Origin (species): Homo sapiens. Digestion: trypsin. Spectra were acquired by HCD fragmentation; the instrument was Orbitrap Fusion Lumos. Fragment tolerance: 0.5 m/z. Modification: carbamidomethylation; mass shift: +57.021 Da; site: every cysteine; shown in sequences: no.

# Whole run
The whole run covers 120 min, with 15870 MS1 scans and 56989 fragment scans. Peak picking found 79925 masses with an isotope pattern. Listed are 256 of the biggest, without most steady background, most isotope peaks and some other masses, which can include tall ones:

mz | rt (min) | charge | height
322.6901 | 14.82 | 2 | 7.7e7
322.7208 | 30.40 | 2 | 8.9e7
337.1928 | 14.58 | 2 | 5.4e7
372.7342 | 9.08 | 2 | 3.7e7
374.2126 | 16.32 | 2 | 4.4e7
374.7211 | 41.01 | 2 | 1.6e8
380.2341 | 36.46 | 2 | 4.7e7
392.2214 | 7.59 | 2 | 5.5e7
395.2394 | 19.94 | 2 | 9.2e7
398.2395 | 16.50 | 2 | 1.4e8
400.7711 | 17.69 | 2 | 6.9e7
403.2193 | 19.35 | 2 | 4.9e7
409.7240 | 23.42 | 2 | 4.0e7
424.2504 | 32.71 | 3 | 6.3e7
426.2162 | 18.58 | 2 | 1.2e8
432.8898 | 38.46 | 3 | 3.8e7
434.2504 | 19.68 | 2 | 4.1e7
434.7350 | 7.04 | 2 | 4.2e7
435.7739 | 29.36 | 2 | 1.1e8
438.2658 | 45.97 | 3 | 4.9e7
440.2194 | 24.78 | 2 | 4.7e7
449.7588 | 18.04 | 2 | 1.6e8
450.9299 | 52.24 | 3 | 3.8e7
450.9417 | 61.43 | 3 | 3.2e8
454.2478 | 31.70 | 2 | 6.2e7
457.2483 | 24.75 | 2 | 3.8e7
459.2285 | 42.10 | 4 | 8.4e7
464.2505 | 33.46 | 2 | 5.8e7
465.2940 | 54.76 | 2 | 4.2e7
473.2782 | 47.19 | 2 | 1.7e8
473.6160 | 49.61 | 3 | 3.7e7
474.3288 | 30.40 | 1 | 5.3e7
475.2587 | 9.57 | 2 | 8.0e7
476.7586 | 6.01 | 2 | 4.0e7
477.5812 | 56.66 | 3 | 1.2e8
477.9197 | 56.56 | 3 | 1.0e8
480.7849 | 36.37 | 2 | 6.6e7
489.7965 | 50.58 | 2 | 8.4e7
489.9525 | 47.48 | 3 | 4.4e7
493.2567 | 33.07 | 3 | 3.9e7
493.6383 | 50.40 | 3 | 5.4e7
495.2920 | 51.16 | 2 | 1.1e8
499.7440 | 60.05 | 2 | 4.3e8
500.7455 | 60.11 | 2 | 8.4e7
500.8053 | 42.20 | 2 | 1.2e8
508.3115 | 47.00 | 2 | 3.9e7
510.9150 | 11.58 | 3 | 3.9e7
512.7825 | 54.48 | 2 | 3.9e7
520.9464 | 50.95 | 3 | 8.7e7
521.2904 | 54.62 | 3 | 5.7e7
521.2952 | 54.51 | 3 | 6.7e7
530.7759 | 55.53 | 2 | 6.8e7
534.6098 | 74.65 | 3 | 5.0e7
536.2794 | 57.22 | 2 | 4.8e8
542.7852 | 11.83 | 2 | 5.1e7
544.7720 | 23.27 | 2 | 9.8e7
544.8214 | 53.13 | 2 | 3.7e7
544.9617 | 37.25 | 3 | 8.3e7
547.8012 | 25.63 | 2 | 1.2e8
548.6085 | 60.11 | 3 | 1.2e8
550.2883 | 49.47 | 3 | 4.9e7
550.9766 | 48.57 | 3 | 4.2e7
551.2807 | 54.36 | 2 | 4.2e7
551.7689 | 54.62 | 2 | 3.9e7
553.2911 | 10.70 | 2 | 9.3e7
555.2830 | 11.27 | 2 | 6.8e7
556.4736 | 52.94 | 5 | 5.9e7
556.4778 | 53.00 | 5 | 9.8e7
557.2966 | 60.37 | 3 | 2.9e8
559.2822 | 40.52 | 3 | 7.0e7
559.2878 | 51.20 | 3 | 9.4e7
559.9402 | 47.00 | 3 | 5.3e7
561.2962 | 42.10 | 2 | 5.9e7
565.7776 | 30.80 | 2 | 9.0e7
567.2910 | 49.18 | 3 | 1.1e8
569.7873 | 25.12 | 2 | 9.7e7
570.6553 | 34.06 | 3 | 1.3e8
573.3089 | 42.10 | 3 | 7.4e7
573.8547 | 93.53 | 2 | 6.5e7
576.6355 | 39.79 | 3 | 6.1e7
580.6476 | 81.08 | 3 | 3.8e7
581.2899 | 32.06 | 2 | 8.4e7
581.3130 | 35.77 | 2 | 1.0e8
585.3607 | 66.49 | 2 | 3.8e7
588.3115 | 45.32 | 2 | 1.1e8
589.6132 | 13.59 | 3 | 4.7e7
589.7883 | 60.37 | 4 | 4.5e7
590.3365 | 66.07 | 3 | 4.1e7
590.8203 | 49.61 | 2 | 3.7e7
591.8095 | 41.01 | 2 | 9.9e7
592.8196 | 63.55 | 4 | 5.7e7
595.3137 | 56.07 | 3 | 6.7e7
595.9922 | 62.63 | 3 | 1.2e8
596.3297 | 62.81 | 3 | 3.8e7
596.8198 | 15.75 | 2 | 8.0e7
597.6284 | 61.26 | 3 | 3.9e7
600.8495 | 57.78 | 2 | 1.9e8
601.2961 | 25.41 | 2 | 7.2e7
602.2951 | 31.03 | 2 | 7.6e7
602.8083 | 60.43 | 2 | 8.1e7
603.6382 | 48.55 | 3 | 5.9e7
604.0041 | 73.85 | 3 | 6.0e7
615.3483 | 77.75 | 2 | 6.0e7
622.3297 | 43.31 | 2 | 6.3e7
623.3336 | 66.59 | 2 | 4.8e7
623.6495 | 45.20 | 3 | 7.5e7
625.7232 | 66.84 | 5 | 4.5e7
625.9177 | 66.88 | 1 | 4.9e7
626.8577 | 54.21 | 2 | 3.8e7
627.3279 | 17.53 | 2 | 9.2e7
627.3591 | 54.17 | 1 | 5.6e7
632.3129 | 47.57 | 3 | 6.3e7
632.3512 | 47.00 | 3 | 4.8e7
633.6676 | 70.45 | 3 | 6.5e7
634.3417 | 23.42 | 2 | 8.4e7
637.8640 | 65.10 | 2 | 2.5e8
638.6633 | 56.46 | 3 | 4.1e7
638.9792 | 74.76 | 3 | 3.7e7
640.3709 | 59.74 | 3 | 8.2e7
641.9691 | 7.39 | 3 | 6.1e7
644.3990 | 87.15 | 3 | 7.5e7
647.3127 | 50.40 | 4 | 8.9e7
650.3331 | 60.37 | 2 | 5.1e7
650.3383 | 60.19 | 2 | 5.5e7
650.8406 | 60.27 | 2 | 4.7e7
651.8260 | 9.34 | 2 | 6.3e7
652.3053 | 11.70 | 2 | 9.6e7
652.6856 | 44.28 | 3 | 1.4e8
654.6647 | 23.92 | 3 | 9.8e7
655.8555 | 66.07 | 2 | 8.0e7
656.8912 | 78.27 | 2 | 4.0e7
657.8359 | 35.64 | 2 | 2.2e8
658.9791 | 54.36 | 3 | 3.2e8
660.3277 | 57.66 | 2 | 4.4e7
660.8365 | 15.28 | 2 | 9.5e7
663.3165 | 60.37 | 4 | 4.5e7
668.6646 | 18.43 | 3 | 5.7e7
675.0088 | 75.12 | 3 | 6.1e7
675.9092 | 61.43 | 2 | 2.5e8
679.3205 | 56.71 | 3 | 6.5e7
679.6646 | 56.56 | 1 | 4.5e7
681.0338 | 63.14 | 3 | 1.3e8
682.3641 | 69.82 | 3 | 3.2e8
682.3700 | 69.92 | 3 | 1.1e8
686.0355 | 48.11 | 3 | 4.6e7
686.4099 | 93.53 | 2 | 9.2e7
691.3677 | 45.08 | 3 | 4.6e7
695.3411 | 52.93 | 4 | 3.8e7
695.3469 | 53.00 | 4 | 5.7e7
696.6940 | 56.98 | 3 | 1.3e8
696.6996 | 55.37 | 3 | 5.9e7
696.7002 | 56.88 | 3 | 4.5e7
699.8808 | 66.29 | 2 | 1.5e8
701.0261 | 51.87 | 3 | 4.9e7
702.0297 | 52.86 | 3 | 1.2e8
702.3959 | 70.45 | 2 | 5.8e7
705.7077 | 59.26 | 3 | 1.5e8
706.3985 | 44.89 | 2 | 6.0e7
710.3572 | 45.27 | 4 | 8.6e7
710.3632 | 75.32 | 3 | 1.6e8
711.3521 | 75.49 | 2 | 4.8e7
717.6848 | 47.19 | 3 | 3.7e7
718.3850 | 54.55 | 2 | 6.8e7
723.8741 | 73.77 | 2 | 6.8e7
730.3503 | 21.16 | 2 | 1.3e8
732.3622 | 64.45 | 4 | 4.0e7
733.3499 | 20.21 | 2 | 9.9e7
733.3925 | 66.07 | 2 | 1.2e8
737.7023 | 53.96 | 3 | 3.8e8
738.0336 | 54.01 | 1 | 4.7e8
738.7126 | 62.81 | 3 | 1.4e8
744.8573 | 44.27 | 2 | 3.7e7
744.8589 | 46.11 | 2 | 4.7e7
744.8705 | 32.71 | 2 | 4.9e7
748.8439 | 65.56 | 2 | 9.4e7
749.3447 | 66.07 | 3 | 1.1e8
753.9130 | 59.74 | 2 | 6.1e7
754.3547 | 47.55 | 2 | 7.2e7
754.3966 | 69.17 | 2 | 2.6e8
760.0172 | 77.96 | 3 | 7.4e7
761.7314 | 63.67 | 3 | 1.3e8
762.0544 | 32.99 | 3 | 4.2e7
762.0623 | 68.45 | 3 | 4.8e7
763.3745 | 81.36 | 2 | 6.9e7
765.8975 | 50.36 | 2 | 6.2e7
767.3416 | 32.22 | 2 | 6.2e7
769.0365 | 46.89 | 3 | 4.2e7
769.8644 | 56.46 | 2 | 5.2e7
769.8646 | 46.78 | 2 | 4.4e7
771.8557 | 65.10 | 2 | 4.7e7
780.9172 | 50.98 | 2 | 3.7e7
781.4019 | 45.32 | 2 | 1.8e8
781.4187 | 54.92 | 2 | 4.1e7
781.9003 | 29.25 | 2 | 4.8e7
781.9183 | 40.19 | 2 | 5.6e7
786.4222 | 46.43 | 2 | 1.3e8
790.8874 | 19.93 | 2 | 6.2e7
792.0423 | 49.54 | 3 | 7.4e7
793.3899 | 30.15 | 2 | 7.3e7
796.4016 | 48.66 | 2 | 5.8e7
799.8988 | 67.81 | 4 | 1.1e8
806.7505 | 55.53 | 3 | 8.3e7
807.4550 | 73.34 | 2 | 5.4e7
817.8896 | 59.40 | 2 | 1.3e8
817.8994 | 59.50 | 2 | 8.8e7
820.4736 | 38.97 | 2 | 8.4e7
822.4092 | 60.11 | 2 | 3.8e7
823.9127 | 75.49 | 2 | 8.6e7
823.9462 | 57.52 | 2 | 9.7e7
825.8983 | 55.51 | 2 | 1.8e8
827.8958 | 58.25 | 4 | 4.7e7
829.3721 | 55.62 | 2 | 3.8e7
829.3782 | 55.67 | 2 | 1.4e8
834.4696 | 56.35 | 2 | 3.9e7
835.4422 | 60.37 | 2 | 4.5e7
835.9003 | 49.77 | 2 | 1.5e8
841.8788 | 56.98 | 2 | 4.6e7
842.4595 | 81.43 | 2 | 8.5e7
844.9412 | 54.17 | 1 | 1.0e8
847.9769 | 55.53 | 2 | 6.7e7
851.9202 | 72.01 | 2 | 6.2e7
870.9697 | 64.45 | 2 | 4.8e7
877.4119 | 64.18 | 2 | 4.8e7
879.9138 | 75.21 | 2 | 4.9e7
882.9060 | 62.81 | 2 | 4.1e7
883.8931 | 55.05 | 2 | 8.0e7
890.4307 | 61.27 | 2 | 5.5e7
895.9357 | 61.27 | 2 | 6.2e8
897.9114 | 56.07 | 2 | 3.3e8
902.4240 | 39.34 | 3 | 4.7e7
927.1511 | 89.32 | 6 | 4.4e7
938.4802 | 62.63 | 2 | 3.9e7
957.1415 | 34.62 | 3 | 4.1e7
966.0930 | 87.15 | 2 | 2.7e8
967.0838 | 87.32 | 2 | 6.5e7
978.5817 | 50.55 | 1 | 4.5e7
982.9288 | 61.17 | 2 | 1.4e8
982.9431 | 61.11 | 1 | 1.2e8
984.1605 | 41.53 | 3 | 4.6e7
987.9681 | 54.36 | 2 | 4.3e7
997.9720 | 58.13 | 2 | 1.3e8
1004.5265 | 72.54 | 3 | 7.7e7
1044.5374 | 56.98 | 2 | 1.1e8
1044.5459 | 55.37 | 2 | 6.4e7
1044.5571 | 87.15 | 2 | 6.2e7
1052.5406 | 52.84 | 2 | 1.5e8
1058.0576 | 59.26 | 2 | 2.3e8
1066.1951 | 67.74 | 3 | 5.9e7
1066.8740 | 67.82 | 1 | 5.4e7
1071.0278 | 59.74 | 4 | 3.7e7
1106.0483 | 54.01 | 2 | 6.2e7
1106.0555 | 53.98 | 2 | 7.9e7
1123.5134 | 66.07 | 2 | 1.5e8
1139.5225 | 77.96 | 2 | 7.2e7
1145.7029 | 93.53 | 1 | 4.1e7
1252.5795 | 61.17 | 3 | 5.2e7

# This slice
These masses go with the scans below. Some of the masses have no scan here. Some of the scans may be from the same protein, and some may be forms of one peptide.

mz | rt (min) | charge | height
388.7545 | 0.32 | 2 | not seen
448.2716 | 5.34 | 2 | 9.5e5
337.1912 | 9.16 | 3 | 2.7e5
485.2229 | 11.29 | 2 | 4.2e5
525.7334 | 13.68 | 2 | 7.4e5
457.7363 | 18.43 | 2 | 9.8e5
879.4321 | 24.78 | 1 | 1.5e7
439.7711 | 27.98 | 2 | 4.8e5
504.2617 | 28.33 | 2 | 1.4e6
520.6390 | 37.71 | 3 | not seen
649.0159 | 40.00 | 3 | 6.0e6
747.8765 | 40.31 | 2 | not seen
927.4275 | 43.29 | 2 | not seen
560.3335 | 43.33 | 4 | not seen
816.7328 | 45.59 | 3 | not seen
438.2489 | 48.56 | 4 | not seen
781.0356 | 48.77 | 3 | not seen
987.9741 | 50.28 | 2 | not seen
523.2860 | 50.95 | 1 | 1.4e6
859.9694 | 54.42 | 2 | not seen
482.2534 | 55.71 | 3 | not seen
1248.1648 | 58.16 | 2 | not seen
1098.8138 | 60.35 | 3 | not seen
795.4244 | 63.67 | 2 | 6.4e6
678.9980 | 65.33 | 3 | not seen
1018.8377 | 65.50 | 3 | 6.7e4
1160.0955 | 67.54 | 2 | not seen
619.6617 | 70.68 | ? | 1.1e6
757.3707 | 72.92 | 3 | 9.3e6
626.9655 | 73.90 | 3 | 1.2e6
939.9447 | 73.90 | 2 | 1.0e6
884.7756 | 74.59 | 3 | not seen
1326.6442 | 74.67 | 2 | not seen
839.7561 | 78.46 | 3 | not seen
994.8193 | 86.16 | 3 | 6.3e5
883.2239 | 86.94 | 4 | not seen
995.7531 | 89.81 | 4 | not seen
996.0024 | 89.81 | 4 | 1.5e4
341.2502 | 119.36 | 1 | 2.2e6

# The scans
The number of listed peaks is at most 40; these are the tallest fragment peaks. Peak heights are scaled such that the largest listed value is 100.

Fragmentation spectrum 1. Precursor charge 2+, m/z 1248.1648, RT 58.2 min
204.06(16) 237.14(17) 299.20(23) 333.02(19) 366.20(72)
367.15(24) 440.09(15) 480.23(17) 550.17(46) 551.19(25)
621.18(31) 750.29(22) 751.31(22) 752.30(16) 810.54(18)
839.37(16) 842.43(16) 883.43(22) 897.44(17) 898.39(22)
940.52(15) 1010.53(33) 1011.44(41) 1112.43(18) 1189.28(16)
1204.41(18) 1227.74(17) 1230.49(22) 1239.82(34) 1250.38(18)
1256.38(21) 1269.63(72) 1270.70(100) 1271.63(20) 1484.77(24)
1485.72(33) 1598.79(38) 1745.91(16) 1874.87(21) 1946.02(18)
Marked peaks: 333.02 (y3), 1269.63 (y11), 1484.77 (y13), 237.14 (b2), 366.20 (b3), 550.17 (b5), 621.18 (b6), 750.29 (b7), 897.44 (b8), 1010.53 (b9), 839.37 (b15^2), 1189.28 (y21-H2O^2), 367.15 (b3 isotope)
Best hit: VHELAAEFISKPQNLEILEGEK as its M+1 isotope
ID confidence: highly likely

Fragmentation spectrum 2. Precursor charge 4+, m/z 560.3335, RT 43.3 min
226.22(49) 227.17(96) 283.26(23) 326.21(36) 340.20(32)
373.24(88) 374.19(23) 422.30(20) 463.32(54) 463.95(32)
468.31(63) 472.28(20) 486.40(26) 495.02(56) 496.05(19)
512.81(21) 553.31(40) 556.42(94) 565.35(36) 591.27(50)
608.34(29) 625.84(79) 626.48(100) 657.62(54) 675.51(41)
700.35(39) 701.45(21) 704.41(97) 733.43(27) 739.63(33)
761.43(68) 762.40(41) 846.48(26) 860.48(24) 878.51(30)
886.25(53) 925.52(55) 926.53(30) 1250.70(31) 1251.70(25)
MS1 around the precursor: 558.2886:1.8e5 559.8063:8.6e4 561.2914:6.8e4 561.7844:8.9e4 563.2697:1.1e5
Marked peaks: 373.24 (y3), 472.28 (y4), 700.35 (y6), 925.52 (y8), 463.32 (y8^2), 512.81 (y9^2), 1250.70 (y11), 625.84 (y11^2), 675.51 (y12^2), 739.63 (y13^2), 886.25 (y16^2), 591.27 (y16^3), 704.41 (y19^3), 226.22 (b2), 468.31 (b4), 565.35 (b5), 283.26 (b5^2), 761.43 (b7), 495.02 (b9^2), 608.34 (b11^2), 657.62 (b12^2), 733.43 (a7), 374.19 (y3 isotope), 701.45 (y6 isotope), 762.40 (b7 isotope), 926.53 (y8 isotope), 1251.70 (y11 isotope)
Best hit: KPELPPVKVPEVPKEVVPEK
ID confidence: almost certain

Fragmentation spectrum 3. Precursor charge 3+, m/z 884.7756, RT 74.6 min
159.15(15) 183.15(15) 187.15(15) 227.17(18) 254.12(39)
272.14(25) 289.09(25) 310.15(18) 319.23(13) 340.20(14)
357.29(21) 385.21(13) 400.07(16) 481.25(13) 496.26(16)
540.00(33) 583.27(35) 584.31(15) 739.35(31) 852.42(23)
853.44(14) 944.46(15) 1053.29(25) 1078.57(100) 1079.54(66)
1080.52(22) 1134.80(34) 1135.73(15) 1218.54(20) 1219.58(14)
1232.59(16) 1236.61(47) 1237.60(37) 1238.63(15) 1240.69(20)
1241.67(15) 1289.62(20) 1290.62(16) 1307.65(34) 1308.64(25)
Marked peaks: 310.15 (y2), 496.26 (y3), 583.27 (y4), 739.35 (y6), 852.42 (y7), 1078.57 (y9), 540.00 (y9^2), 1236.61 (y11), 1307.65 (y12), 187.15 (b2), 944.46 (b10), 1232.59 (b12), 1218.54 (y11-H2O), 1289.62 (y12-H2O), 584.31 (y4 isotope), 853.44 (y7 isotope), 1079.54 (y9 isotope), 1237.60 (y11 isotope), 1290.62 (y12-H2O isotope), 1308.64 (y12 isotope)
Best hit: VSVGDSASLQCQLAGTPEIGVSWYK
ID confidence: highly likely

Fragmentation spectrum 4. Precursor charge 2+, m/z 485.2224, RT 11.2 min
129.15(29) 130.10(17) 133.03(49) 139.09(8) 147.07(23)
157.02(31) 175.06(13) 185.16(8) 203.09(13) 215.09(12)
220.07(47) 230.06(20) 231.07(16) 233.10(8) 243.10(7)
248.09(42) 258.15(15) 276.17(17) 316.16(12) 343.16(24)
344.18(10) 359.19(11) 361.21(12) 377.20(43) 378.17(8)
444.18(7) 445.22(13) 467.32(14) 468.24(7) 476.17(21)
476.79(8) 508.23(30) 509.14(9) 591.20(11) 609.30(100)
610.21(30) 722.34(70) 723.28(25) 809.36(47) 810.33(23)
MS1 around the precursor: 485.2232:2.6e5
Marked peaks: 147.07 (y1), 276.17 (y2), 377.20 (y3), 508.23 (y4), 609.30 (y5), 722.34 (y6), 809.36 (y7), 248.09 (b2), 361.21 (b3), 129.15 (y1-H2O), 258.15 (y2-H2O), 359.19 (y3-H2O), 230.06 (b2-H2O), 343.16 (b3-H2O), 444.18 (b4-H2O), 133.03 (a1), 220.07 (a2), 476.17 (precursor-H2O^2), 378.17 (y3 isotope), 509.14 (y4 isotope), 610.21 (y5 isotope), 723.28 (y6 isotope), 810.33 (y7 isotope)
Best hit: CSITMTEK
ID confidence: almost certain

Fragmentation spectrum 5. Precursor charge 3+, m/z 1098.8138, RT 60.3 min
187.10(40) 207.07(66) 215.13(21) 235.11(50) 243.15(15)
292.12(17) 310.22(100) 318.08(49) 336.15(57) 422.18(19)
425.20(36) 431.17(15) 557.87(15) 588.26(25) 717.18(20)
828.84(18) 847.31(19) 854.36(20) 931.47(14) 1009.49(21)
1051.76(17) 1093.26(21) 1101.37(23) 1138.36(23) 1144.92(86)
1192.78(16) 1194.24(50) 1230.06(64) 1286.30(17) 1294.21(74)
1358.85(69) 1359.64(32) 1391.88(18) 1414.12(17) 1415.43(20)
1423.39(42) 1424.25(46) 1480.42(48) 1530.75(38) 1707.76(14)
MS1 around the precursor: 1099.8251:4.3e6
Marked peaks: 310.22 (y2), 425.20 (y3), 588.26 (y4), 717.18 (y5), 1009.49 (y7), 1138.36 (y8), 1051.76 (y15^2), 1101.37 (y16^2), 1144.92 (y17^2), 1194.24 (y18^2), 1230.06 (y19^2), 1294.21 (y20^2), 1358.85 (y21^2), 1423.39 (y22^2), 1480.42 (y23^2), 1530.75 (y24^2), 235.11 (b2), 336.15 (b3), 292.12 (y2-H2O), 318.08 (b3-H2O), 431.17 (b4-H2O), 207.07 (a2), 1707.76 (a15)
Best hit: AYTLEEEAVSVQ[Deamidated]REEEYEEYEEYDYK
ID confidence: more likely than not
Competing matches: AYTLEEEAVSVQREEEYEEYEEYDYK as its M+1 isotope [less likely]

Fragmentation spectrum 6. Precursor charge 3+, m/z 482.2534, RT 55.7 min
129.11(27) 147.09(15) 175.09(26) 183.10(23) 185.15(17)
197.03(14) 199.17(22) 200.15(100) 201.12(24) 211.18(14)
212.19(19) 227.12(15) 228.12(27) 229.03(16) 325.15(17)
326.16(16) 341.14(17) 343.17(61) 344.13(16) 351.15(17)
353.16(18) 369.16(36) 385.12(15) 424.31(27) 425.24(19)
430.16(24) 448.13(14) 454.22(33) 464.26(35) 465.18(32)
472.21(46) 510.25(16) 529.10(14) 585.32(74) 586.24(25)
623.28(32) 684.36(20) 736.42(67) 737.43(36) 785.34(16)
Marked peaks: 175.09 (y1), 343.17 (y3), 472.21 (y4), 585.32 (y5), 684.36 (y6), 785.34 (y7), 448.13 (b4), 228.12 (y2-H2O), 325.15 (y3-H2O), 454.22 (y4-H2O), 529.10 (b5-H2O), 586.24 (y5 isotope)
Best hit: ECSAVLTVLEPAR
ID confidence: almost certain

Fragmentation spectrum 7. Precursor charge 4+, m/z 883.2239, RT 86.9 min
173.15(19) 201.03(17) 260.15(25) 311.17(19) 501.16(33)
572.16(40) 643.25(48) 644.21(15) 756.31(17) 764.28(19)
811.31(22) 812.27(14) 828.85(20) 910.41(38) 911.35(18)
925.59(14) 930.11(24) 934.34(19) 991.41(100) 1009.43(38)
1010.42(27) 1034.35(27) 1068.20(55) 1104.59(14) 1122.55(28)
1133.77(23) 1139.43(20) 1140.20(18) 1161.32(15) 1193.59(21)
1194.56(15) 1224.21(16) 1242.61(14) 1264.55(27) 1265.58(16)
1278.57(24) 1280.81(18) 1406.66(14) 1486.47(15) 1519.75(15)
Marked peaks: 260.15 (y2), 764.28 (y6), 934.34 (y8), 1278.57 (y11), 1406.66 (y12), 1519.75 (y13), 1224.21 (y21^2), 1280.81 (y22^2), 925.59 (y24^3), 1139.43 (y30^3), 201.03 (b2), 311.17 (b3-H2O), 1193.59 (b11-NH3), 173.15 (a2), 1194.56 (b11-NH3 isotope)
Best hit: LSQTEPVTLIKDIENQTVLKDNDAVFEIDIK as its M+1 isotope
ID confidence: highly likely

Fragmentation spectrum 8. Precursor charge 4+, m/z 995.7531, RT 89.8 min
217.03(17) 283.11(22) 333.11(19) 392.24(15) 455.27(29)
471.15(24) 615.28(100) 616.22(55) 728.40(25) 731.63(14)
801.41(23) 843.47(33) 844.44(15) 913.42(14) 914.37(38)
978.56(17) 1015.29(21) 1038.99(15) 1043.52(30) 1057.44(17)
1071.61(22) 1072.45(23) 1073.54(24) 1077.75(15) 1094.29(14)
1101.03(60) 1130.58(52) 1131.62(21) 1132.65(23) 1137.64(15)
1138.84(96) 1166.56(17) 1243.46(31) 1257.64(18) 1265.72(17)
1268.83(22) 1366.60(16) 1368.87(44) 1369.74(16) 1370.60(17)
Marked peaks: 333.11 (y2), 615.28 (y5), 728.40 (y6), 843.47 (y7), 914.37 (y8), 1043.52 (y9), 1130.58 (y10), 1243.46 (y11), 1057.44 (y28^3), 1132.65 (y30^3), 471.15 (b4), 1166.56 (b10), 1265.72 (b11), 1366.60 (b12), 1015.29 (b17^2), 1094.29 (b19^2), 1137.64 (b20^2), 1268.83 (b22^2), 1368.87 (b24^2), 844.44 (y7 isotope), 1131.62 (y10 isotope)
Best hit: EVELLKPIEDVTIYEKESASFDAEISEADIPGQWK as its M+1 isotope
ID confidence: almost certain

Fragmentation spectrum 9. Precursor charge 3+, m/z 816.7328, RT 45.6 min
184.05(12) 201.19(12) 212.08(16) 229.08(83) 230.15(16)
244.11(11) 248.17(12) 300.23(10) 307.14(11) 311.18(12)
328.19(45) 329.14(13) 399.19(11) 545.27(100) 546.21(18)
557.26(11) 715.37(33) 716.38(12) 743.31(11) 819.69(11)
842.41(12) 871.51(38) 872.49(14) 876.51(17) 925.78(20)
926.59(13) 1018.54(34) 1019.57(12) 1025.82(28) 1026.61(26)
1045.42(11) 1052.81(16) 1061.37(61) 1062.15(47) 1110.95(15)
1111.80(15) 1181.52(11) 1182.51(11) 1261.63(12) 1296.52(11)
Marked peaks: 307.14 (y2), 557.26 (y4), 743.31 (y6), 842.41 (y7), 1181.52 (y10), 1296.52 (y11), 819.69 (y14^2), 1025.82 (y18^2), 1061.37 (y19^2), 1110.95 (y20^2), 229.08 (b2), 328.19 (b3), 399.19 (b4), 212.08 (b2-NH3), 311.18 (b3-NH3), 201.19 (a2), 300.23 (a3 or b6^2), 925.78 (y16^2 or b9)
Best hit: NNVASLVINKVDHSDVGEYSCK
ID confidence: almost certain

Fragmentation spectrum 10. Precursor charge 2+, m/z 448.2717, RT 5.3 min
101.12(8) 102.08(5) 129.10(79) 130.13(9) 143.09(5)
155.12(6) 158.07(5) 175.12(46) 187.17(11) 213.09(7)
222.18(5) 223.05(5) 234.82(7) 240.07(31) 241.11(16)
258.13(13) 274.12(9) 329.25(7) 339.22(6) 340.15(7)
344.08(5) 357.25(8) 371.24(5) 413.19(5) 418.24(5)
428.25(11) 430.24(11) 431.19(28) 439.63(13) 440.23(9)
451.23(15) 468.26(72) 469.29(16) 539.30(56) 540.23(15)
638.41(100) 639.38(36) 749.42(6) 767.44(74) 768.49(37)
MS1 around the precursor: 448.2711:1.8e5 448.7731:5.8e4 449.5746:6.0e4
Marked peaks: 175.12 (y1), 274.12 (y2), 371.24 (y3), 468.26 (y4), 234.82 (y4^2), 539.30 (y5), 638.41 (y6), 767.44 (y7), 258.13 (b2), 357.25 (b3), 428.25 (b4), 158.07 (y1-NH3), 451.23 (y4-NH3), 749.42 (y7-H2O), 240.07 (b2-H2O), 339.22 (b3-H2O), 340.15 (b3-NH3), 101.12 (a1), 329.25 (a3), 440.23 (precursor-NH3^2), 469.29 (y4 isotope), 540.23 (y5 isotope), 639.38 (y6 isotope), 768.49 (y7 isotope)
Best hit: KEVAPPVR
ID confidence: almost certain

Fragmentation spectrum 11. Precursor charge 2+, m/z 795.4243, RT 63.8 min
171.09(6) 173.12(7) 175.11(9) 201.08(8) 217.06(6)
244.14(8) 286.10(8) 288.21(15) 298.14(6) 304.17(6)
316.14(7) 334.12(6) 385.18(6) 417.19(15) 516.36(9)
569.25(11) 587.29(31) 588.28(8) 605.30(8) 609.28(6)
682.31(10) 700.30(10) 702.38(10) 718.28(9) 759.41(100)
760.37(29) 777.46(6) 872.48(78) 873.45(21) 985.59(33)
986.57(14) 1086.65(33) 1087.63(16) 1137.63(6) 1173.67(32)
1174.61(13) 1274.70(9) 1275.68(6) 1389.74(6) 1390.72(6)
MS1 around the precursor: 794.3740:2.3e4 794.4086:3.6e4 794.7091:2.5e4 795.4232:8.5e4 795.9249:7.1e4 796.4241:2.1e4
Marked peaks: 175.11 (y1), 288.21 (y2), 516.36 (y4), 702.38 (y6), 759.41 (y7), 872.48 (y8), 985.59 (y9), 1086.65 (y10), 1173.67 (y11), 1274.70 (y12), 1389.74 (y13), 201.08 (b2), 316.14 (b3), 605.30 (b6), 718.28 (b7), 298.14 (b3-H2O), 700.30 (b7-H2O), 173.12 (a2), 417.19 (b4 or y3), 760.37 (y7 isotope), 873.45 (y8 isotope), 986.57 (y9 isotope), 1087.63 (y10 isotope), 1174.61 (y11 isotope), 1275.68 (y12 isotope), 1390.72 (y13 isotope)
Best hit: LSDTSTLIGDAVELR
ID confidence: almost certain

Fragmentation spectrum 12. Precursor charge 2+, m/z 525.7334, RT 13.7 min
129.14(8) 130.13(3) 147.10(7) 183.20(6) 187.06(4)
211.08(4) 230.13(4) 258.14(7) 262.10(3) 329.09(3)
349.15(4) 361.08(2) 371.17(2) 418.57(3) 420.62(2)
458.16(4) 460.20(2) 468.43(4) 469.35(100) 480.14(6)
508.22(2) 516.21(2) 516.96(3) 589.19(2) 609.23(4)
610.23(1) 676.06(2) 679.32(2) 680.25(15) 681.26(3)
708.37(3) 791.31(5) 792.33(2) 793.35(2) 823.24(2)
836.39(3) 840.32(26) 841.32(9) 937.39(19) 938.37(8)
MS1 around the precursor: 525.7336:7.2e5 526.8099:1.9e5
Marked peaks: 147.10 (y1), 262.10 (y2), 349.15 (y3), 480.14 (y4), 609.23 (y5), 680.25 (y6), 840.32 (y7), 937.39 (y8), 469.35 (y8^2), 211.08 (b2), 371.17 (b3), 129.14 (y1-H2O), 823.24 (y7-NH3), 460.20 (y8-H2O^2), 183.20 (a2), 610.23 (y5 isotope), 681.26 (y6 isotope), 841.32 (y7 isotope), 938.37 (y8 isotope)
Best hit: IPCAEMSDK
ID confidence: almost certain

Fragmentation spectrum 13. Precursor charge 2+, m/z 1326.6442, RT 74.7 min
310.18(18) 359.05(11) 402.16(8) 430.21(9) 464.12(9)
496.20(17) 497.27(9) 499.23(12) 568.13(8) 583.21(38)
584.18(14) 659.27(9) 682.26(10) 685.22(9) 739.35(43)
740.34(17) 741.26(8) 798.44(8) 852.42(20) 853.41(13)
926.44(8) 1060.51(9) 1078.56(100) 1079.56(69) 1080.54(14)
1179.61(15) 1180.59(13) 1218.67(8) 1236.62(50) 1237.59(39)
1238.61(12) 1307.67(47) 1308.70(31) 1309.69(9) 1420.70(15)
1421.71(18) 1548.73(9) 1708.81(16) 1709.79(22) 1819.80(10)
Same neutral mass as scan 3, at another charge and at about the same time. Recurring here: that scan's y2, y3, y4, y6, y7, y9, y11 and y12.
Marked peaks: 310.18 (y2), 496.20 (y3), 583.21 (y4), 682.26 (y5), 739.35 (y6), 852.42 (y7), 1078.56 (y9), 1179.61 (y10), 1236.62 (y11), 1307.67 (y12), 1420.70 (y13), 1548.73 (y14), 1708.81 (y15), 1060.51 (y9-H2O), 1218.67 (y11-H2O), 1819.80 (y16-NH3), 685.22 (b8-H2O), 798.44 (b9-H2O), 926.44 (b10-H2O), 430.21 (a5), 584.18 (y4 isotope), 740.34 (y6 isotope), 853.41 (y7 isotope), 1079.56 (y9 isotope), 1180.59 (y10 isotope), 1237.59 (y11 isotope), 1308.70 (y12 isotope)
Best hit: VSVGDSASLQCQLAGTPEIGVSWYK
ID confidence: highly likely

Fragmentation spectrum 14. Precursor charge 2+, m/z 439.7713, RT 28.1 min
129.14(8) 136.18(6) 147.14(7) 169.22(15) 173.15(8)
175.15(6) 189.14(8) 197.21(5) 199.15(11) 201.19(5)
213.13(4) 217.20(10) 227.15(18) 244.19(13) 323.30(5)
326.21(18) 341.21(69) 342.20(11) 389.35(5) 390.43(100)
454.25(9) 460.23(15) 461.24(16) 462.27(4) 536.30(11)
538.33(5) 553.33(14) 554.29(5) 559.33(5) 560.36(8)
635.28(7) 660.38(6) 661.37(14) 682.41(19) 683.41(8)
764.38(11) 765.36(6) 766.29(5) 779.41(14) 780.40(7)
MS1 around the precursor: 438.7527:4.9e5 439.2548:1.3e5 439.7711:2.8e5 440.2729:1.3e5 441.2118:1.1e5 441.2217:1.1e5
Marked peaks: 147.14 (y1), 244.19 (y2), 341.21 (y3), 454.25 (y4), 553.33 (y5), 682.41 (y6), 779.41 (y7), 390.43 (y7^2), 197.21 (b2), 326.21 (b3), 538.33 (b5), 635.28 (b6), 129.14 (y1-H2O), 227.15 (y2-NH3), 323.30 (y3-H2O), 536.30 (y5-NH3), 169.22 (a2), 554.29 (y5 isotope), 683.41 (y6 isotope), 780.40 (y7 isotope)
Best hit: VPEVLPPK
ID confidence: almost certain

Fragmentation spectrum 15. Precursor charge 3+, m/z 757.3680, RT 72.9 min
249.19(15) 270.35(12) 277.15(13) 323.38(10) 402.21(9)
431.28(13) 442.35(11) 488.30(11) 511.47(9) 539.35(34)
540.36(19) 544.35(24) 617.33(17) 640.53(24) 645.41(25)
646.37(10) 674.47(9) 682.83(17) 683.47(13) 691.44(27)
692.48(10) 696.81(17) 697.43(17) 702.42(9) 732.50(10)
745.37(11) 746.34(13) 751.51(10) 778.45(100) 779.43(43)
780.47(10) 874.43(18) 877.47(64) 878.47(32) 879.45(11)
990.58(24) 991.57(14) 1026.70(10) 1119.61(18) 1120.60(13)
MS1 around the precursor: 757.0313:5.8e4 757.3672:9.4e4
Marked peaks: 431.28 (y3), 544.35 (y4), 691.44 (y5), 778.45 (y6), 877.47 (y7), 990.58 (y8), 1119.61 (y9), 488.30 (b4), 617.33 (b5), 745.37 (b6), 874.43 (b7), 511.47 (b8^2), 640.53 (b10^2), 696.81 (b11^2), 746.34 (b12^2), 692.48 (y5 isotope), 779.43 (y6 isotope), 878.47 (y7 isotope), 991.57 (y8 isotope), 1120.60 (y9 isotope)
Best hit: SERDEKEFEELVSFIQQR as its M+1 isotope
ID confidence: more likely than not

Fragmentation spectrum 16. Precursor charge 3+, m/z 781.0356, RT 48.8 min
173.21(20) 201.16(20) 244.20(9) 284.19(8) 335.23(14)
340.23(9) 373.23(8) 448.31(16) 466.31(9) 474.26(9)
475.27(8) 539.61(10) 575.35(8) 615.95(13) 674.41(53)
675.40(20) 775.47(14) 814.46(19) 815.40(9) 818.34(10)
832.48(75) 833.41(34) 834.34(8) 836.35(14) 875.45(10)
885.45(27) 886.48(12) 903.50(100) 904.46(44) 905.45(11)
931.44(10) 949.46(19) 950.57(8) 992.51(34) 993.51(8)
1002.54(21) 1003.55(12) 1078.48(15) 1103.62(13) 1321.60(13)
Marked peaks: 335.23 (y3), 448.31 (y4), 674.41 (y6), 775.47 (y7), 832.48 (y8), 903.50 (y9), 1002.54 (y10), 1103.62 (y11), 201.16 (b2), 474.26 (b5), 575.35 (b6), 836.35 (b8), 949.46 (b9), 1078.48 (b10), 814.46 (y8-H2O), 885.45 (y9-H2O), 284.19 (b3-H2O), 818.34 (b8-H2O), 931.44 (b9-H2O), 1321.60 (b12-H2O), 173.21 (a2), 675.40 (y6 isotope), 833.41 (y8 isotope), 904.46 (y9 isotope), 950.57 (b9 isotope), 1003.55 (y10 isotope)
Best hit: VTTGDTCTLECTVAGTPELSTK
ID confidence: almost certain

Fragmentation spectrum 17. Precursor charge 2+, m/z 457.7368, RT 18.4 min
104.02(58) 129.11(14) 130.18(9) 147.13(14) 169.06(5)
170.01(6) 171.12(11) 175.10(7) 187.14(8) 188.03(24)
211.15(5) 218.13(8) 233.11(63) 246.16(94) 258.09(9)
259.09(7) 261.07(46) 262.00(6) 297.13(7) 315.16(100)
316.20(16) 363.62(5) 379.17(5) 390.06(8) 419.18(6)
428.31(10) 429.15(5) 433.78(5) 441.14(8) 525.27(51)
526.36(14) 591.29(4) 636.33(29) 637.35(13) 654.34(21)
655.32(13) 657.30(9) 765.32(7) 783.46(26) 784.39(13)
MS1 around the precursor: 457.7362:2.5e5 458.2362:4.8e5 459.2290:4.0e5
Marked peaks: 147.13 (y1), 218.13 (y2), 315.16 (y3), 428.31 (y4), 525.27 (y5), 654.34 (y6), 783.46 (y7), 261.07 (b2), 390.06 (b3), 129.11 (y1-H2O), 297.13 (y3-H2O), 636.33 (y6-H2O), 765.32 (y7-H2O), 233.11 (a2), 526.36 (y5 isotope), 784.39 (y7 isotope)
Best hit: MEEPLPAK
ID confidence: almost certain

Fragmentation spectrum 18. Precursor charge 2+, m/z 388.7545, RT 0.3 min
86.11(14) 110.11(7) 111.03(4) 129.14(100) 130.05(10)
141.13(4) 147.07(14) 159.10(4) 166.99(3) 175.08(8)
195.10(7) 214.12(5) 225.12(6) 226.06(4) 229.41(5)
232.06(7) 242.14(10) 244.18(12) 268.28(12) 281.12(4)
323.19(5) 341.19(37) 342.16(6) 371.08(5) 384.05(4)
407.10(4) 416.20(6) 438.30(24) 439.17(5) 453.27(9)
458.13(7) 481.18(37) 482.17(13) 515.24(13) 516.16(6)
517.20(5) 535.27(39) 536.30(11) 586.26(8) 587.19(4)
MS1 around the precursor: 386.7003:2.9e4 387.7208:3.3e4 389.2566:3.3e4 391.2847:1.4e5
Marked peaks: 147.07 (y1), 244.18 (y2), 341.19 (y3), 438.30 (y4), 535.27 (y5), 268.28 (y5^2), 242.14 (b2), 129.14 (y1-H2O), 323.19 (y3-H2O), 225.12 (b2-NH3), 515.24 (b5-H2O), 214.12 (a2), 439.17 (y4 isotope), 536.30 (y5 isotope)
Best hit: LKPPPPK
ID confidence: almost certain

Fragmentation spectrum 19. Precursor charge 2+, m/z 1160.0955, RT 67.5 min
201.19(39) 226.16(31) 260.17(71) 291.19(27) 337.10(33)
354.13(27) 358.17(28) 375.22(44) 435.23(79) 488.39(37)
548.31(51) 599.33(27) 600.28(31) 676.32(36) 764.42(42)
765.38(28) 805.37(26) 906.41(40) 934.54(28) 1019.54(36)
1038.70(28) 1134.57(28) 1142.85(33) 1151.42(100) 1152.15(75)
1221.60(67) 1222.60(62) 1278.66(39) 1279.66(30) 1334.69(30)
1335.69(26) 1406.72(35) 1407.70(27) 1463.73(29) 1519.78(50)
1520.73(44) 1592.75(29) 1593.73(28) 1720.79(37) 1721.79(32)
Marked peaks: 260.17 (y2), 375.22 (y3), 488.39 (y4), 764.42 (y6), 934.54 (y8), 1278.66 (y11), 1406.72 (y12), 1519.78 (y13), 358.17 (b3), 600.28 (b5), 599.33 (y5-H2O), 201.19 (a2), 1151.42 (precursor-H2O^2), 1279.66 (y11 isotope), 1407.70 (y12 isotope), 1520.73 (y13 isotope)
Best hit: DIENQTVLKDNDAVFEIDIK
ID confidence: almost certain

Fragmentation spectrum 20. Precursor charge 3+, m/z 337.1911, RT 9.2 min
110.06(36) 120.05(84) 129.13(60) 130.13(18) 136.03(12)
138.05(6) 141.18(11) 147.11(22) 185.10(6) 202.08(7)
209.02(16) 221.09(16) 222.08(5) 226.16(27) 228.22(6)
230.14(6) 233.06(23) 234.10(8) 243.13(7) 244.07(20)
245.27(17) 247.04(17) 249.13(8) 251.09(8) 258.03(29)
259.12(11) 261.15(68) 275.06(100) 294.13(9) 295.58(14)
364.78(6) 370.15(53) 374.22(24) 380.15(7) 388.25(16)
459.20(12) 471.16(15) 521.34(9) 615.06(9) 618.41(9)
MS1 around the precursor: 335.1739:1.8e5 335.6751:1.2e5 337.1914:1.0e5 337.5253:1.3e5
Marked peaks: 147.11 (y1), 261.15 (y2), 374.22 (y3), 521.34 (y4), 275.06 (b2), 138.05 (b2^2), 388.25 (b3), 129.13 (y1-H2O), 243.13 (y2-H2O), 370.15 (b3-H2O), 247.04 (a2), 110.06 (immonium H), 120.05 (immonium F)
Best hit: HHITFINK
ID confidence: almost certain

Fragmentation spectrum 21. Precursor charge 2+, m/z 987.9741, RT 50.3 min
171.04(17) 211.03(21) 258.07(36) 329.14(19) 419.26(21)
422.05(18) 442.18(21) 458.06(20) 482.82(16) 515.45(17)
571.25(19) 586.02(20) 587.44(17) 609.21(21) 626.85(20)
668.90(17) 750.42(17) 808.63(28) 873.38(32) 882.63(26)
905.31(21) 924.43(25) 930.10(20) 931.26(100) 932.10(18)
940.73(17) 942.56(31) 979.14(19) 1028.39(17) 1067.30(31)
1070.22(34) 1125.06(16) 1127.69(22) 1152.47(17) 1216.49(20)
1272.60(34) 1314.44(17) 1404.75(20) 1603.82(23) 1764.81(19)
Marked peaks: 609.21 (y5), 942.56 (y8), 1070.22 (y9), 1272.60 (y11), 1603.82 (y14), 882.63 (y15^2), 931.26 (y16^2), 211.03 (b2), 442.18 (b4), 571.25 (b5), 924.43 (y8-H2O), 873.38 (y15-H2O^2)
Best hit: IPCAEMSDKGLYSFEVK as its M+1 isotope
ID confidence: almost certain

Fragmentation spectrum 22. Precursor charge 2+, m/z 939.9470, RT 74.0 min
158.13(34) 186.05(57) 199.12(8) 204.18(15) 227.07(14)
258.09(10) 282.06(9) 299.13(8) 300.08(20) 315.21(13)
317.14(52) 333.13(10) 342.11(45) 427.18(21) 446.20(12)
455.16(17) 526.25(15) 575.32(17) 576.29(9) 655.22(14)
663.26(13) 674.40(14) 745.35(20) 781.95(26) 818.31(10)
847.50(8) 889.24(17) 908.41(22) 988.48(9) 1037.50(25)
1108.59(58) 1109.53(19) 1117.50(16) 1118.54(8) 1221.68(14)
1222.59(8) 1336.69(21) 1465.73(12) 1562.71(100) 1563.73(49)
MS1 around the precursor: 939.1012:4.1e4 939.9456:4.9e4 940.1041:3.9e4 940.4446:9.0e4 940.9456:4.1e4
Marked peaks: 204.18 (y2), 333.13 (y3), 446.20 (y4), 575.32 (y5), 674.40 (y6), 745.35 (y7), 908.41 (y8), 1037.50 (y9), 1108.59 (y10), 1221.68 (y11), 1336.69 (y12), 1465.73 (y13), 1562.71 (y14), 781.95 (y14^2), 847.50 (y15^2), 186.05 (b2), 317.14 (b3), 315.21 (y3-H2O), 299.13 (b3-H2O), 300.08 (b3-NH3), 526.25 (b5-NH3), 1117.50 (b10-NH3), 158.13 (a2), 576.29 (y5 isotope), 1109.53 (y10 isotope), 1118.54 (b10-NH3 isotope), 1222.59 (y11 isotope), 1563.73 (y14 isotope)
Best hit: NAMPEDIAEYAVEIEGK
ID confidence: almost certain

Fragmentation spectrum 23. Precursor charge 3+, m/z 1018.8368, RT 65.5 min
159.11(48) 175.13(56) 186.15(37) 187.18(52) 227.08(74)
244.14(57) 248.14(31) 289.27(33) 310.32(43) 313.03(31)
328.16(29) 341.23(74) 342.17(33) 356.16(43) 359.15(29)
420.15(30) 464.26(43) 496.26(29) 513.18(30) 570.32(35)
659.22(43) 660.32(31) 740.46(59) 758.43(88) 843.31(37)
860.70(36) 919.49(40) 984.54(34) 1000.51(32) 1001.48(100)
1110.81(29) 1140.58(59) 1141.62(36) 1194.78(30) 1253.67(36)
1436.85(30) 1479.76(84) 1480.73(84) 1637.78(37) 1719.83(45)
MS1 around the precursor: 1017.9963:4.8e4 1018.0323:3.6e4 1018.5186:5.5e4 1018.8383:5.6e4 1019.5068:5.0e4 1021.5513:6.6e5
Marked peaks: 248.14 (y2), 420.15 (y4), 356.16 (y6^2), 984.54 (y8), 1140.58 (y10), 1253.67 (y11), 1479.76 (y13), 740.46 (y13^2), 1637.78 (y15), 570.32 (y16^3), 187.18 (b2), 1110.81 (y20-H2O^2), 159.11 (immonium W), 1141.62 (y10 isotope), 1480.73 (y13 isotope)
Best hit: VSVGDSASLQCQLAGTPEIGVSWYKGDTK as its M+1 isotope
ID confidence: highly likely

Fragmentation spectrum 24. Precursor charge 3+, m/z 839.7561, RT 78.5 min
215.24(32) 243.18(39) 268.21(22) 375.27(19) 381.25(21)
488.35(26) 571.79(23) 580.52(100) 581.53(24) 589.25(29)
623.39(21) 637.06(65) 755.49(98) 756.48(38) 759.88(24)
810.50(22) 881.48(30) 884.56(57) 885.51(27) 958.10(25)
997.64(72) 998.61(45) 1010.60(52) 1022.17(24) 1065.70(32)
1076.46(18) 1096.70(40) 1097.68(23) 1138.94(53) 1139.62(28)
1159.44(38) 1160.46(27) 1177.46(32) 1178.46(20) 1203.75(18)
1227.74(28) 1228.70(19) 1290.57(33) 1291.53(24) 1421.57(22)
Marked peaks: 375.27 (y3), 488.35 (y4), 755.49 (y7), 884.56 (y8), 997.64 (y9), 1096.70 (y10), 1227.74 (y11), 1022.17 (y18^2), 1076.46 (b10), 1177.46 (b11), 589.25 (b11^2), 1290.57 (b12), 1421.57 (b13), 580.52 (b11-H2O^2), 637.06 (b12-H2O^2), 756.48 (y7 isotope), 885.51 (y8 isotope), 998.61 (y9 isotope), 1097.68 (y10 isotope), 1178.46 (b11 isotope), 1228.70 (y11 isotope), 1291.53 (b12 isotope)
Best hit: NDGGMRENMATLMVLEPAVIVEK
ID confidence: almost certain

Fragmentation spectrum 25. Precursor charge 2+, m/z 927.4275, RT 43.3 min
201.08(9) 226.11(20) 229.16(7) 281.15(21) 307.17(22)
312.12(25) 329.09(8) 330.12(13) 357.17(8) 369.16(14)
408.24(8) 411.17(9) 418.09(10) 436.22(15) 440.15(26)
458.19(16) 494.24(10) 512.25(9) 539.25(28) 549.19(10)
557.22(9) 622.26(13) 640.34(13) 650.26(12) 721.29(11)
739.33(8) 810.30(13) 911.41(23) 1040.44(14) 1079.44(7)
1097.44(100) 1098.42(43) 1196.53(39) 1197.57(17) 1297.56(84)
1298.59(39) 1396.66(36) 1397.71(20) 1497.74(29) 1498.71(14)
Marked peaks: 307.17 (y2), 436.22 (y3), 650.26 (y5), 810.30 (y6), 911.41 (y7), 1040.44 (y8), 1097.44 (y9), 1196.53 (y10), 1297.56 (y11), 1396.66 (y12), 1497.74 (y13), 226.11 (b3), 357.17 (b4), 458.19 (b5), 557.22 (b6), 418.09 (y3-H2O), 1079.44 (y9-H2O), 440.15 (b5-H2O), 539.25 (b6-H2O), 640.34 (b7-H2O), 739.33 (b8-H2O), 329.09 (a4), 549.19 (y4 or y9^2), 1098.42 (y9 isotope), 1197.57 (y10 isotope), 1298.59 (y11 isotope), 1397.71 (y12 isotope), 1498.71 (y13 isotope)
Best hit: AGPMTVTVGETCTLECK
ID confidence: almost certain

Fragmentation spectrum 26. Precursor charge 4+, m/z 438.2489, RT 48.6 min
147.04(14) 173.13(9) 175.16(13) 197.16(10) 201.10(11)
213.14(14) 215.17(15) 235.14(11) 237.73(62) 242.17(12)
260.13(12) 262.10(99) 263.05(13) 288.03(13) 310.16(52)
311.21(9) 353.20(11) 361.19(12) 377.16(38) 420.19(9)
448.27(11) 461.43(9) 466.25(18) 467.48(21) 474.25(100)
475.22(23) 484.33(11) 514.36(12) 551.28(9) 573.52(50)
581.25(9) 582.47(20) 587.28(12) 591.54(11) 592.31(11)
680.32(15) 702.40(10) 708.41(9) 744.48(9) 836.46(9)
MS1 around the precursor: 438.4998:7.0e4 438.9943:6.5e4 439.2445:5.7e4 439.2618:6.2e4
Marked peaks: 175.16 (y1), 262.10 (y2), 377.16 (y3), 474.25 (y4), 237.73 (y4^2), 587.28 (y5), 702.40 (y6), 484.33 (b4), 582.47 (b10^2), 353.20 (b3-H2O), 466.25 (b4-H2O), 708.41 (b6-H2O), 467.48 (b8-H2O^2), 573.52 (b10-H2O^2), 215.17 (a2), 475.22 (y4 isotope)
Best hit: EIKLELKPPDIPDSR
ID confidence: almost certain

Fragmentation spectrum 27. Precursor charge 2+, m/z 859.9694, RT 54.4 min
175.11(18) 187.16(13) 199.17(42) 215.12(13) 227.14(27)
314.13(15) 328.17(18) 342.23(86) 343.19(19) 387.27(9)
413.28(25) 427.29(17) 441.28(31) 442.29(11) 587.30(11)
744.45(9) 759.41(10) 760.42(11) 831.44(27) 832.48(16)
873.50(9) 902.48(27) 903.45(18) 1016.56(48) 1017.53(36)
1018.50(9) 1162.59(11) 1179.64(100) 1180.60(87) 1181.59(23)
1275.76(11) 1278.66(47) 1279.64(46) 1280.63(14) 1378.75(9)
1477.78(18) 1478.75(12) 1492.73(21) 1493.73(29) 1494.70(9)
Marked peaks: -
Best hit: none found

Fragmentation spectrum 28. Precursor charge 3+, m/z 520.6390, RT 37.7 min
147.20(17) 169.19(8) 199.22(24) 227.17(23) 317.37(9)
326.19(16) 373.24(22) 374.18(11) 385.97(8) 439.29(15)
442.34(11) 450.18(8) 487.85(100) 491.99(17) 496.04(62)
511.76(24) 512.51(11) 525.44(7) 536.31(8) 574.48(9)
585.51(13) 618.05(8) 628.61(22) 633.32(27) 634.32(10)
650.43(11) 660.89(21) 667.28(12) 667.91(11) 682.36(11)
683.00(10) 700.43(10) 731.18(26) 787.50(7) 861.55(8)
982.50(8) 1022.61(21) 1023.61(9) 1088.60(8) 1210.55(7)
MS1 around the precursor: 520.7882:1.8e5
Compared with scan 14, the neutral mass is about 681.37 Da heavier. Shared peaks include scan 14's b3 and y1. Moved by the same mass, divided by the ion's charge: scan 14's y3 to 1022.61 (y9 here), y7^2 to 731.18 (y13^2 here).
Marked peaks: 147.20 (y1), 373.24 (y3), 700.43 (y6), 1022.61 (y9), 511.76 (y9^2), 618.05 (y11^2), 731.18 (y13^2), 487.85 (y13^3), 326.19 (b3), 1088.60 (b10), 585.51 (b11-H2O^2), 169.19 (a2), 536.31 (b10-NH3^2 or b10-H2O^2), 682.36 (y6-H2O or y12^2), 1023.61 (y9 isotope)
Best hit: VPEVLPPKEVVPEK
ID confidence: almost certain

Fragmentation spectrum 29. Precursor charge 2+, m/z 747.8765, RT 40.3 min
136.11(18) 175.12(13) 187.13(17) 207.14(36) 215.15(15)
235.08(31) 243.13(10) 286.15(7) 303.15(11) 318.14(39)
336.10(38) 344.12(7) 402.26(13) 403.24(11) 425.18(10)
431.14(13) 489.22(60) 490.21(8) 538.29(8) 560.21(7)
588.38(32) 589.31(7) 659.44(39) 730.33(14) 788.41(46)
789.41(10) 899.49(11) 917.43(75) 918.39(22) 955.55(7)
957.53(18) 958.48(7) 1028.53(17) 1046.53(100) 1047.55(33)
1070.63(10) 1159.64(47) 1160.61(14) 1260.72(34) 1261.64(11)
Marked peaks: 175.12 (y1), 303.15 (y2), 402.26 (y3), 489.22 (y4), 588.38 (y5), 659.44 (y6), 788.41 (y7), 917.43 (y8), 1046.53 (y9), 1159.64 (y10), 1260.72 (y11), 235.08 (b2), 336.10 (b3), 286.15 (y2-NH3), 899.49 (y8-H2O), 1028.53 (y9-H2O), 318.14 (b3-H2O), 431.14 (b4-H2O), 560.21 (b5-H2O), 207.14 (a2), 136.11 (immonium Y), 490.21 (y4 isotope), 589.31 (y5 isotope), 789.41 (y7 isotope), 918.39 (y8 isotope), 1047.55 (y9 isotope), 1160.61 (y10 isotope), 1261.64 (y11 isotope)
Best hit: AYTLEEEAVSVQR
ID confidence: almost certain

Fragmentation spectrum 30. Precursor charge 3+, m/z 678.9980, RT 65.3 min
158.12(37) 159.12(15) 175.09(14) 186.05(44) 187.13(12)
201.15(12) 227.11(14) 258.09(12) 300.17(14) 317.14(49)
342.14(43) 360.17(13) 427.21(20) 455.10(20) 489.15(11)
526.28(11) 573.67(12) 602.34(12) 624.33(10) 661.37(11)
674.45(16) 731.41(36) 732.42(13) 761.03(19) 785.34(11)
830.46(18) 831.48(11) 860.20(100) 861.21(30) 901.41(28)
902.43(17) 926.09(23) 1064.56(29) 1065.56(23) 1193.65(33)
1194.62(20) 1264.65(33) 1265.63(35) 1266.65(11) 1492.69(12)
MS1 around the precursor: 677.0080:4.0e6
Against scan 22, this peptide measures about 156.09 Da heavier. The peaks in common include that scan's b2 and b3. Moved by the same mass: scan 22's y2 to 360.17 (y3 here), y3 to 489.15 (y4 here), y4 to 602.34 (y5 here), y5 to 731.41 (y6 here), y6 to 830.46 (y7 here).
Marked peaks: 175.09 (y1), 360.17 (y3), 489.15 (y4), 602.34 (y5), 731.41 (y6), 830.46 (y7), 901.41 (y8), 1064.56 (y9), 1193.65 (y10), 1264.65 (y11), 1492.69 (y13), 860.20 (y15^2), 573.67 (y15^3), 186.05 (b2), 317.14 (b3), 342.14 (y3-H2O), 300.17 (b3-NH3), 526.28 (b5-NH3), 158.12 (a2), 732.42 (y6 isotope), 831.48 (y7 isotope), 902.43 (y8 isotope), 1065.56 (y9 isotope), 1194.62 (y10 isotope)
Best hit: NAMPEDIAEYAVEIEGKR
ID confidence: almost certain

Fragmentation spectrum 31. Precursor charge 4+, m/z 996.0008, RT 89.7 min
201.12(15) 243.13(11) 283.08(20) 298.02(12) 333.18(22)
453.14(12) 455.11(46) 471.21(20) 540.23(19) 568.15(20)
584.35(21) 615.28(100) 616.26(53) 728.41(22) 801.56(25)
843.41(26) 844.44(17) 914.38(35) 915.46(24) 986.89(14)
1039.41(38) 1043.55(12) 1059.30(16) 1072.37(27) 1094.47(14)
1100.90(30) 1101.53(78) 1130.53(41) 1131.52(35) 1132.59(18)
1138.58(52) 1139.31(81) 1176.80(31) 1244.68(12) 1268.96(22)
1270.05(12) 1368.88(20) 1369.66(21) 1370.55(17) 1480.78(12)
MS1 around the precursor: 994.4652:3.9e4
Marked peaks: 333.18 (y2), 615.28 (y5), 728.41 (y6), 843.41 (y7), 914.38 (y8), 1043.55 (y9), 1130.53 (y10), 471.21 (b4), 584.35 (b5), 1094.47 (b19^2), 1268.96 (b22^2), 1368.88 (b24^2), 453.14 (b4-H2O), 201.12 (a2), 1138.58 (a10), 616.26 (y5 isotope), 844.44 (y7 isotope), 915.46 (y8 isotope), 1131.52 (y10 isotope)
Best hit: EVELLKPIEDVTIYEKESASFDAEISEADIPGQWK as its M+2 isotope
ID confidence: highly likely

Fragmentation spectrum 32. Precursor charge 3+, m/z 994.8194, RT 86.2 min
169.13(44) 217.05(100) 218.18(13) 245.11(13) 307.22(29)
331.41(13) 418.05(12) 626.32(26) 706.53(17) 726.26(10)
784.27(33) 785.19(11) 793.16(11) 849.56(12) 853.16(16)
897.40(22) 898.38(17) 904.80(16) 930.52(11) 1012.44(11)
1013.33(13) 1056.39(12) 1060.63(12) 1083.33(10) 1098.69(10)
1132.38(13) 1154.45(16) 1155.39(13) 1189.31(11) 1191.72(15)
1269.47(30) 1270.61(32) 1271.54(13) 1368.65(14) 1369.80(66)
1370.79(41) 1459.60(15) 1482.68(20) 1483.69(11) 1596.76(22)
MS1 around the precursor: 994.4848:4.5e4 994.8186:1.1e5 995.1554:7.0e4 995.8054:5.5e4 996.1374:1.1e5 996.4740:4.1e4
Marked peaks: 307.22 (y2), 784.27 (y6), 897.40 (y7), 1012.44 (y8), 1083.33 (y9), 1154.45 (y10), 1269.47 (y11), 1482.68 (y13), 245.11 (b2), 1596.76 (b14-NH3), 217.05 (a2), 1368.65 (y12 or b12-H2O), 785.19 (y6 isotope), 1155.39 (y10 isotope), 1483.69 (y13 isotope)
Best hit: IMSENFLTSIHILNVDAADIGEYQCK as its M+1 isotope
ID confidence: more likely than not
Competing matches: IMSENFLTSIHILN[Deamidated]VDAADIGEYQCK [less likely]; IMSEN[Deamidated]FLTSIHILNVDAADIGEYQCK [less likely]

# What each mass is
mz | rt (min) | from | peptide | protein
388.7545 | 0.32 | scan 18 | LKPPPPK | TTN
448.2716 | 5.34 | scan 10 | KEVAPPVR | TTN
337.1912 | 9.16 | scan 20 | HHITFINK | TTN
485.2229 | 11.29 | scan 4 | CSITMTEK | TTN
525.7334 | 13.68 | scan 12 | IPCAEMSDK | TTN
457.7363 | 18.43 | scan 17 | MEEPLPAK | TTN
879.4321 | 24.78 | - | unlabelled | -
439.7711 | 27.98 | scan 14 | VPEVLPPK | TTN
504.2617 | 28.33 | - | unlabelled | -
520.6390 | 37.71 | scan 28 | VPEVLPPKEVVPEK | TTN
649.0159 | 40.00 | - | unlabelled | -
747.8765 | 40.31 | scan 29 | AYTLEEEAVSVQR | TTN
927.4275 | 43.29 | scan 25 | AGPMTVTVGETCTLECK | TTN
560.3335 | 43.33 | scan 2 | KPELPPVKVPEVPKEVVPEK | TTN
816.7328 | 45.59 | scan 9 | NNVASLVINKVDHSDVGEYSCK | TTN
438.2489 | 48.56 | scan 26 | EIKLELKPPDIPDSR | TTN
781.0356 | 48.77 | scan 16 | VTTGDTCTLECTVAGTPELSTK | TTN
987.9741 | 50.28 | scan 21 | IPCAEMSDKGLYSFEVK as its M+1 isotope | TTN
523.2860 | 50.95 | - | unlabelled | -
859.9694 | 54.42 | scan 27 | unlabelled | -
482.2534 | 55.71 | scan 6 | ECSAVLTVLEPAR | TTN
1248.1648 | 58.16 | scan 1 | VHELAAEFISKPQNLEILEGEK as its M+1 isotope | TTN
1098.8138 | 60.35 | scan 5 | AYTLEEEAVSVQ[Deamidated]REEEYEEYEEYDYK (modification uncertain) | TTN
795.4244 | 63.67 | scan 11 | LSDTSTLIGDAVELR | TTN
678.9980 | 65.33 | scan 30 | NAMPEDIAEYAVEIEGKR | TTN
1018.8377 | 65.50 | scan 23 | VSVGDSASLQCQLAGTPEIGVSWYKGDTK as its M+1 isotope | TTN
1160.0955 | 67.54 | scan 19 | DIENQTVLKDNDAVFEIDIK | TTN
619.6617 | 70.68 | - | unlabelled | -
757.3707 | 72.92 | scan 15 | SERDEKEFEELVSFIQQR as its M+1 isotope (uncertain) | TTN, if the peptide is right
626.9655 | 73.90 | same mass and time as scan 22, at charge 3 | NAMPEDIAEYAVEIEGK | TTN
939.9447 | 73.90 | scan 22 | NAMPEDIAEYAVEIEGK | TTN
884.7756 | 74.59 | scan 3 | VSVGDSASLQCQLAGTPEIGVSWYK | TTN
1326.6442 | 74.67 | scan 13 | VSVGDSASLQCQLAGTPEIGVSWYK | TTN
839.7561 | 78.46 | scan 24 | NDGGMRENMATLMVLEPAVIVEK | TTN
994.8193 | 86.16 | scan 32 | IMSENFLTSIHILNVDAADIGEYQCK as its M+1 isotope (modification uncertain) | TTN
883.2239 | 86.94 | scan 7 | LSQTEPVTLIKDIENQTVLKDNDAVFEIDIK as its M+1 isotope | TTN
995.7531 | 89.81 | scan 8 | EVELLKPIEDVTIYEKESASFDAEISEADIPGQWK as its M+1 isotope | TTN
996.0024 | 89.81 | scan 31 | EVELLKPIEDVTIYEKESASFDAEISEADIPGQWK as its M+2 isotope | TTN
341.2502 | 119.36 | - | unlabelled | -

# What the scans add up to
- Scans 1, 2, 3, 4, 5, 6, 7, 8, 9, 10, 11, 12, 13, 14, 16, 17, 18, 19, 20, 21, 22, 23, 24, 25, 26, 28, 29, 30, 31 and 32: 28 peptides of Titin (TTN, Q8WZ42). These scans cover residues 6614-6653, 7484-7498, 7561-7573, 7618-7625, 7631-7647, 7900-7907, 7999-8020, 8374-8399, 8524-8545, 8899-8927, 9577-9607, 9854-9868, 10555-10562, 10656-10681, 10759-10765, 10815-10822, 11422-11435, 11640-11659, 12295-12312, 12323-12357 and 13474-13495 of its 34350 residues. Scan 15 may belong here too.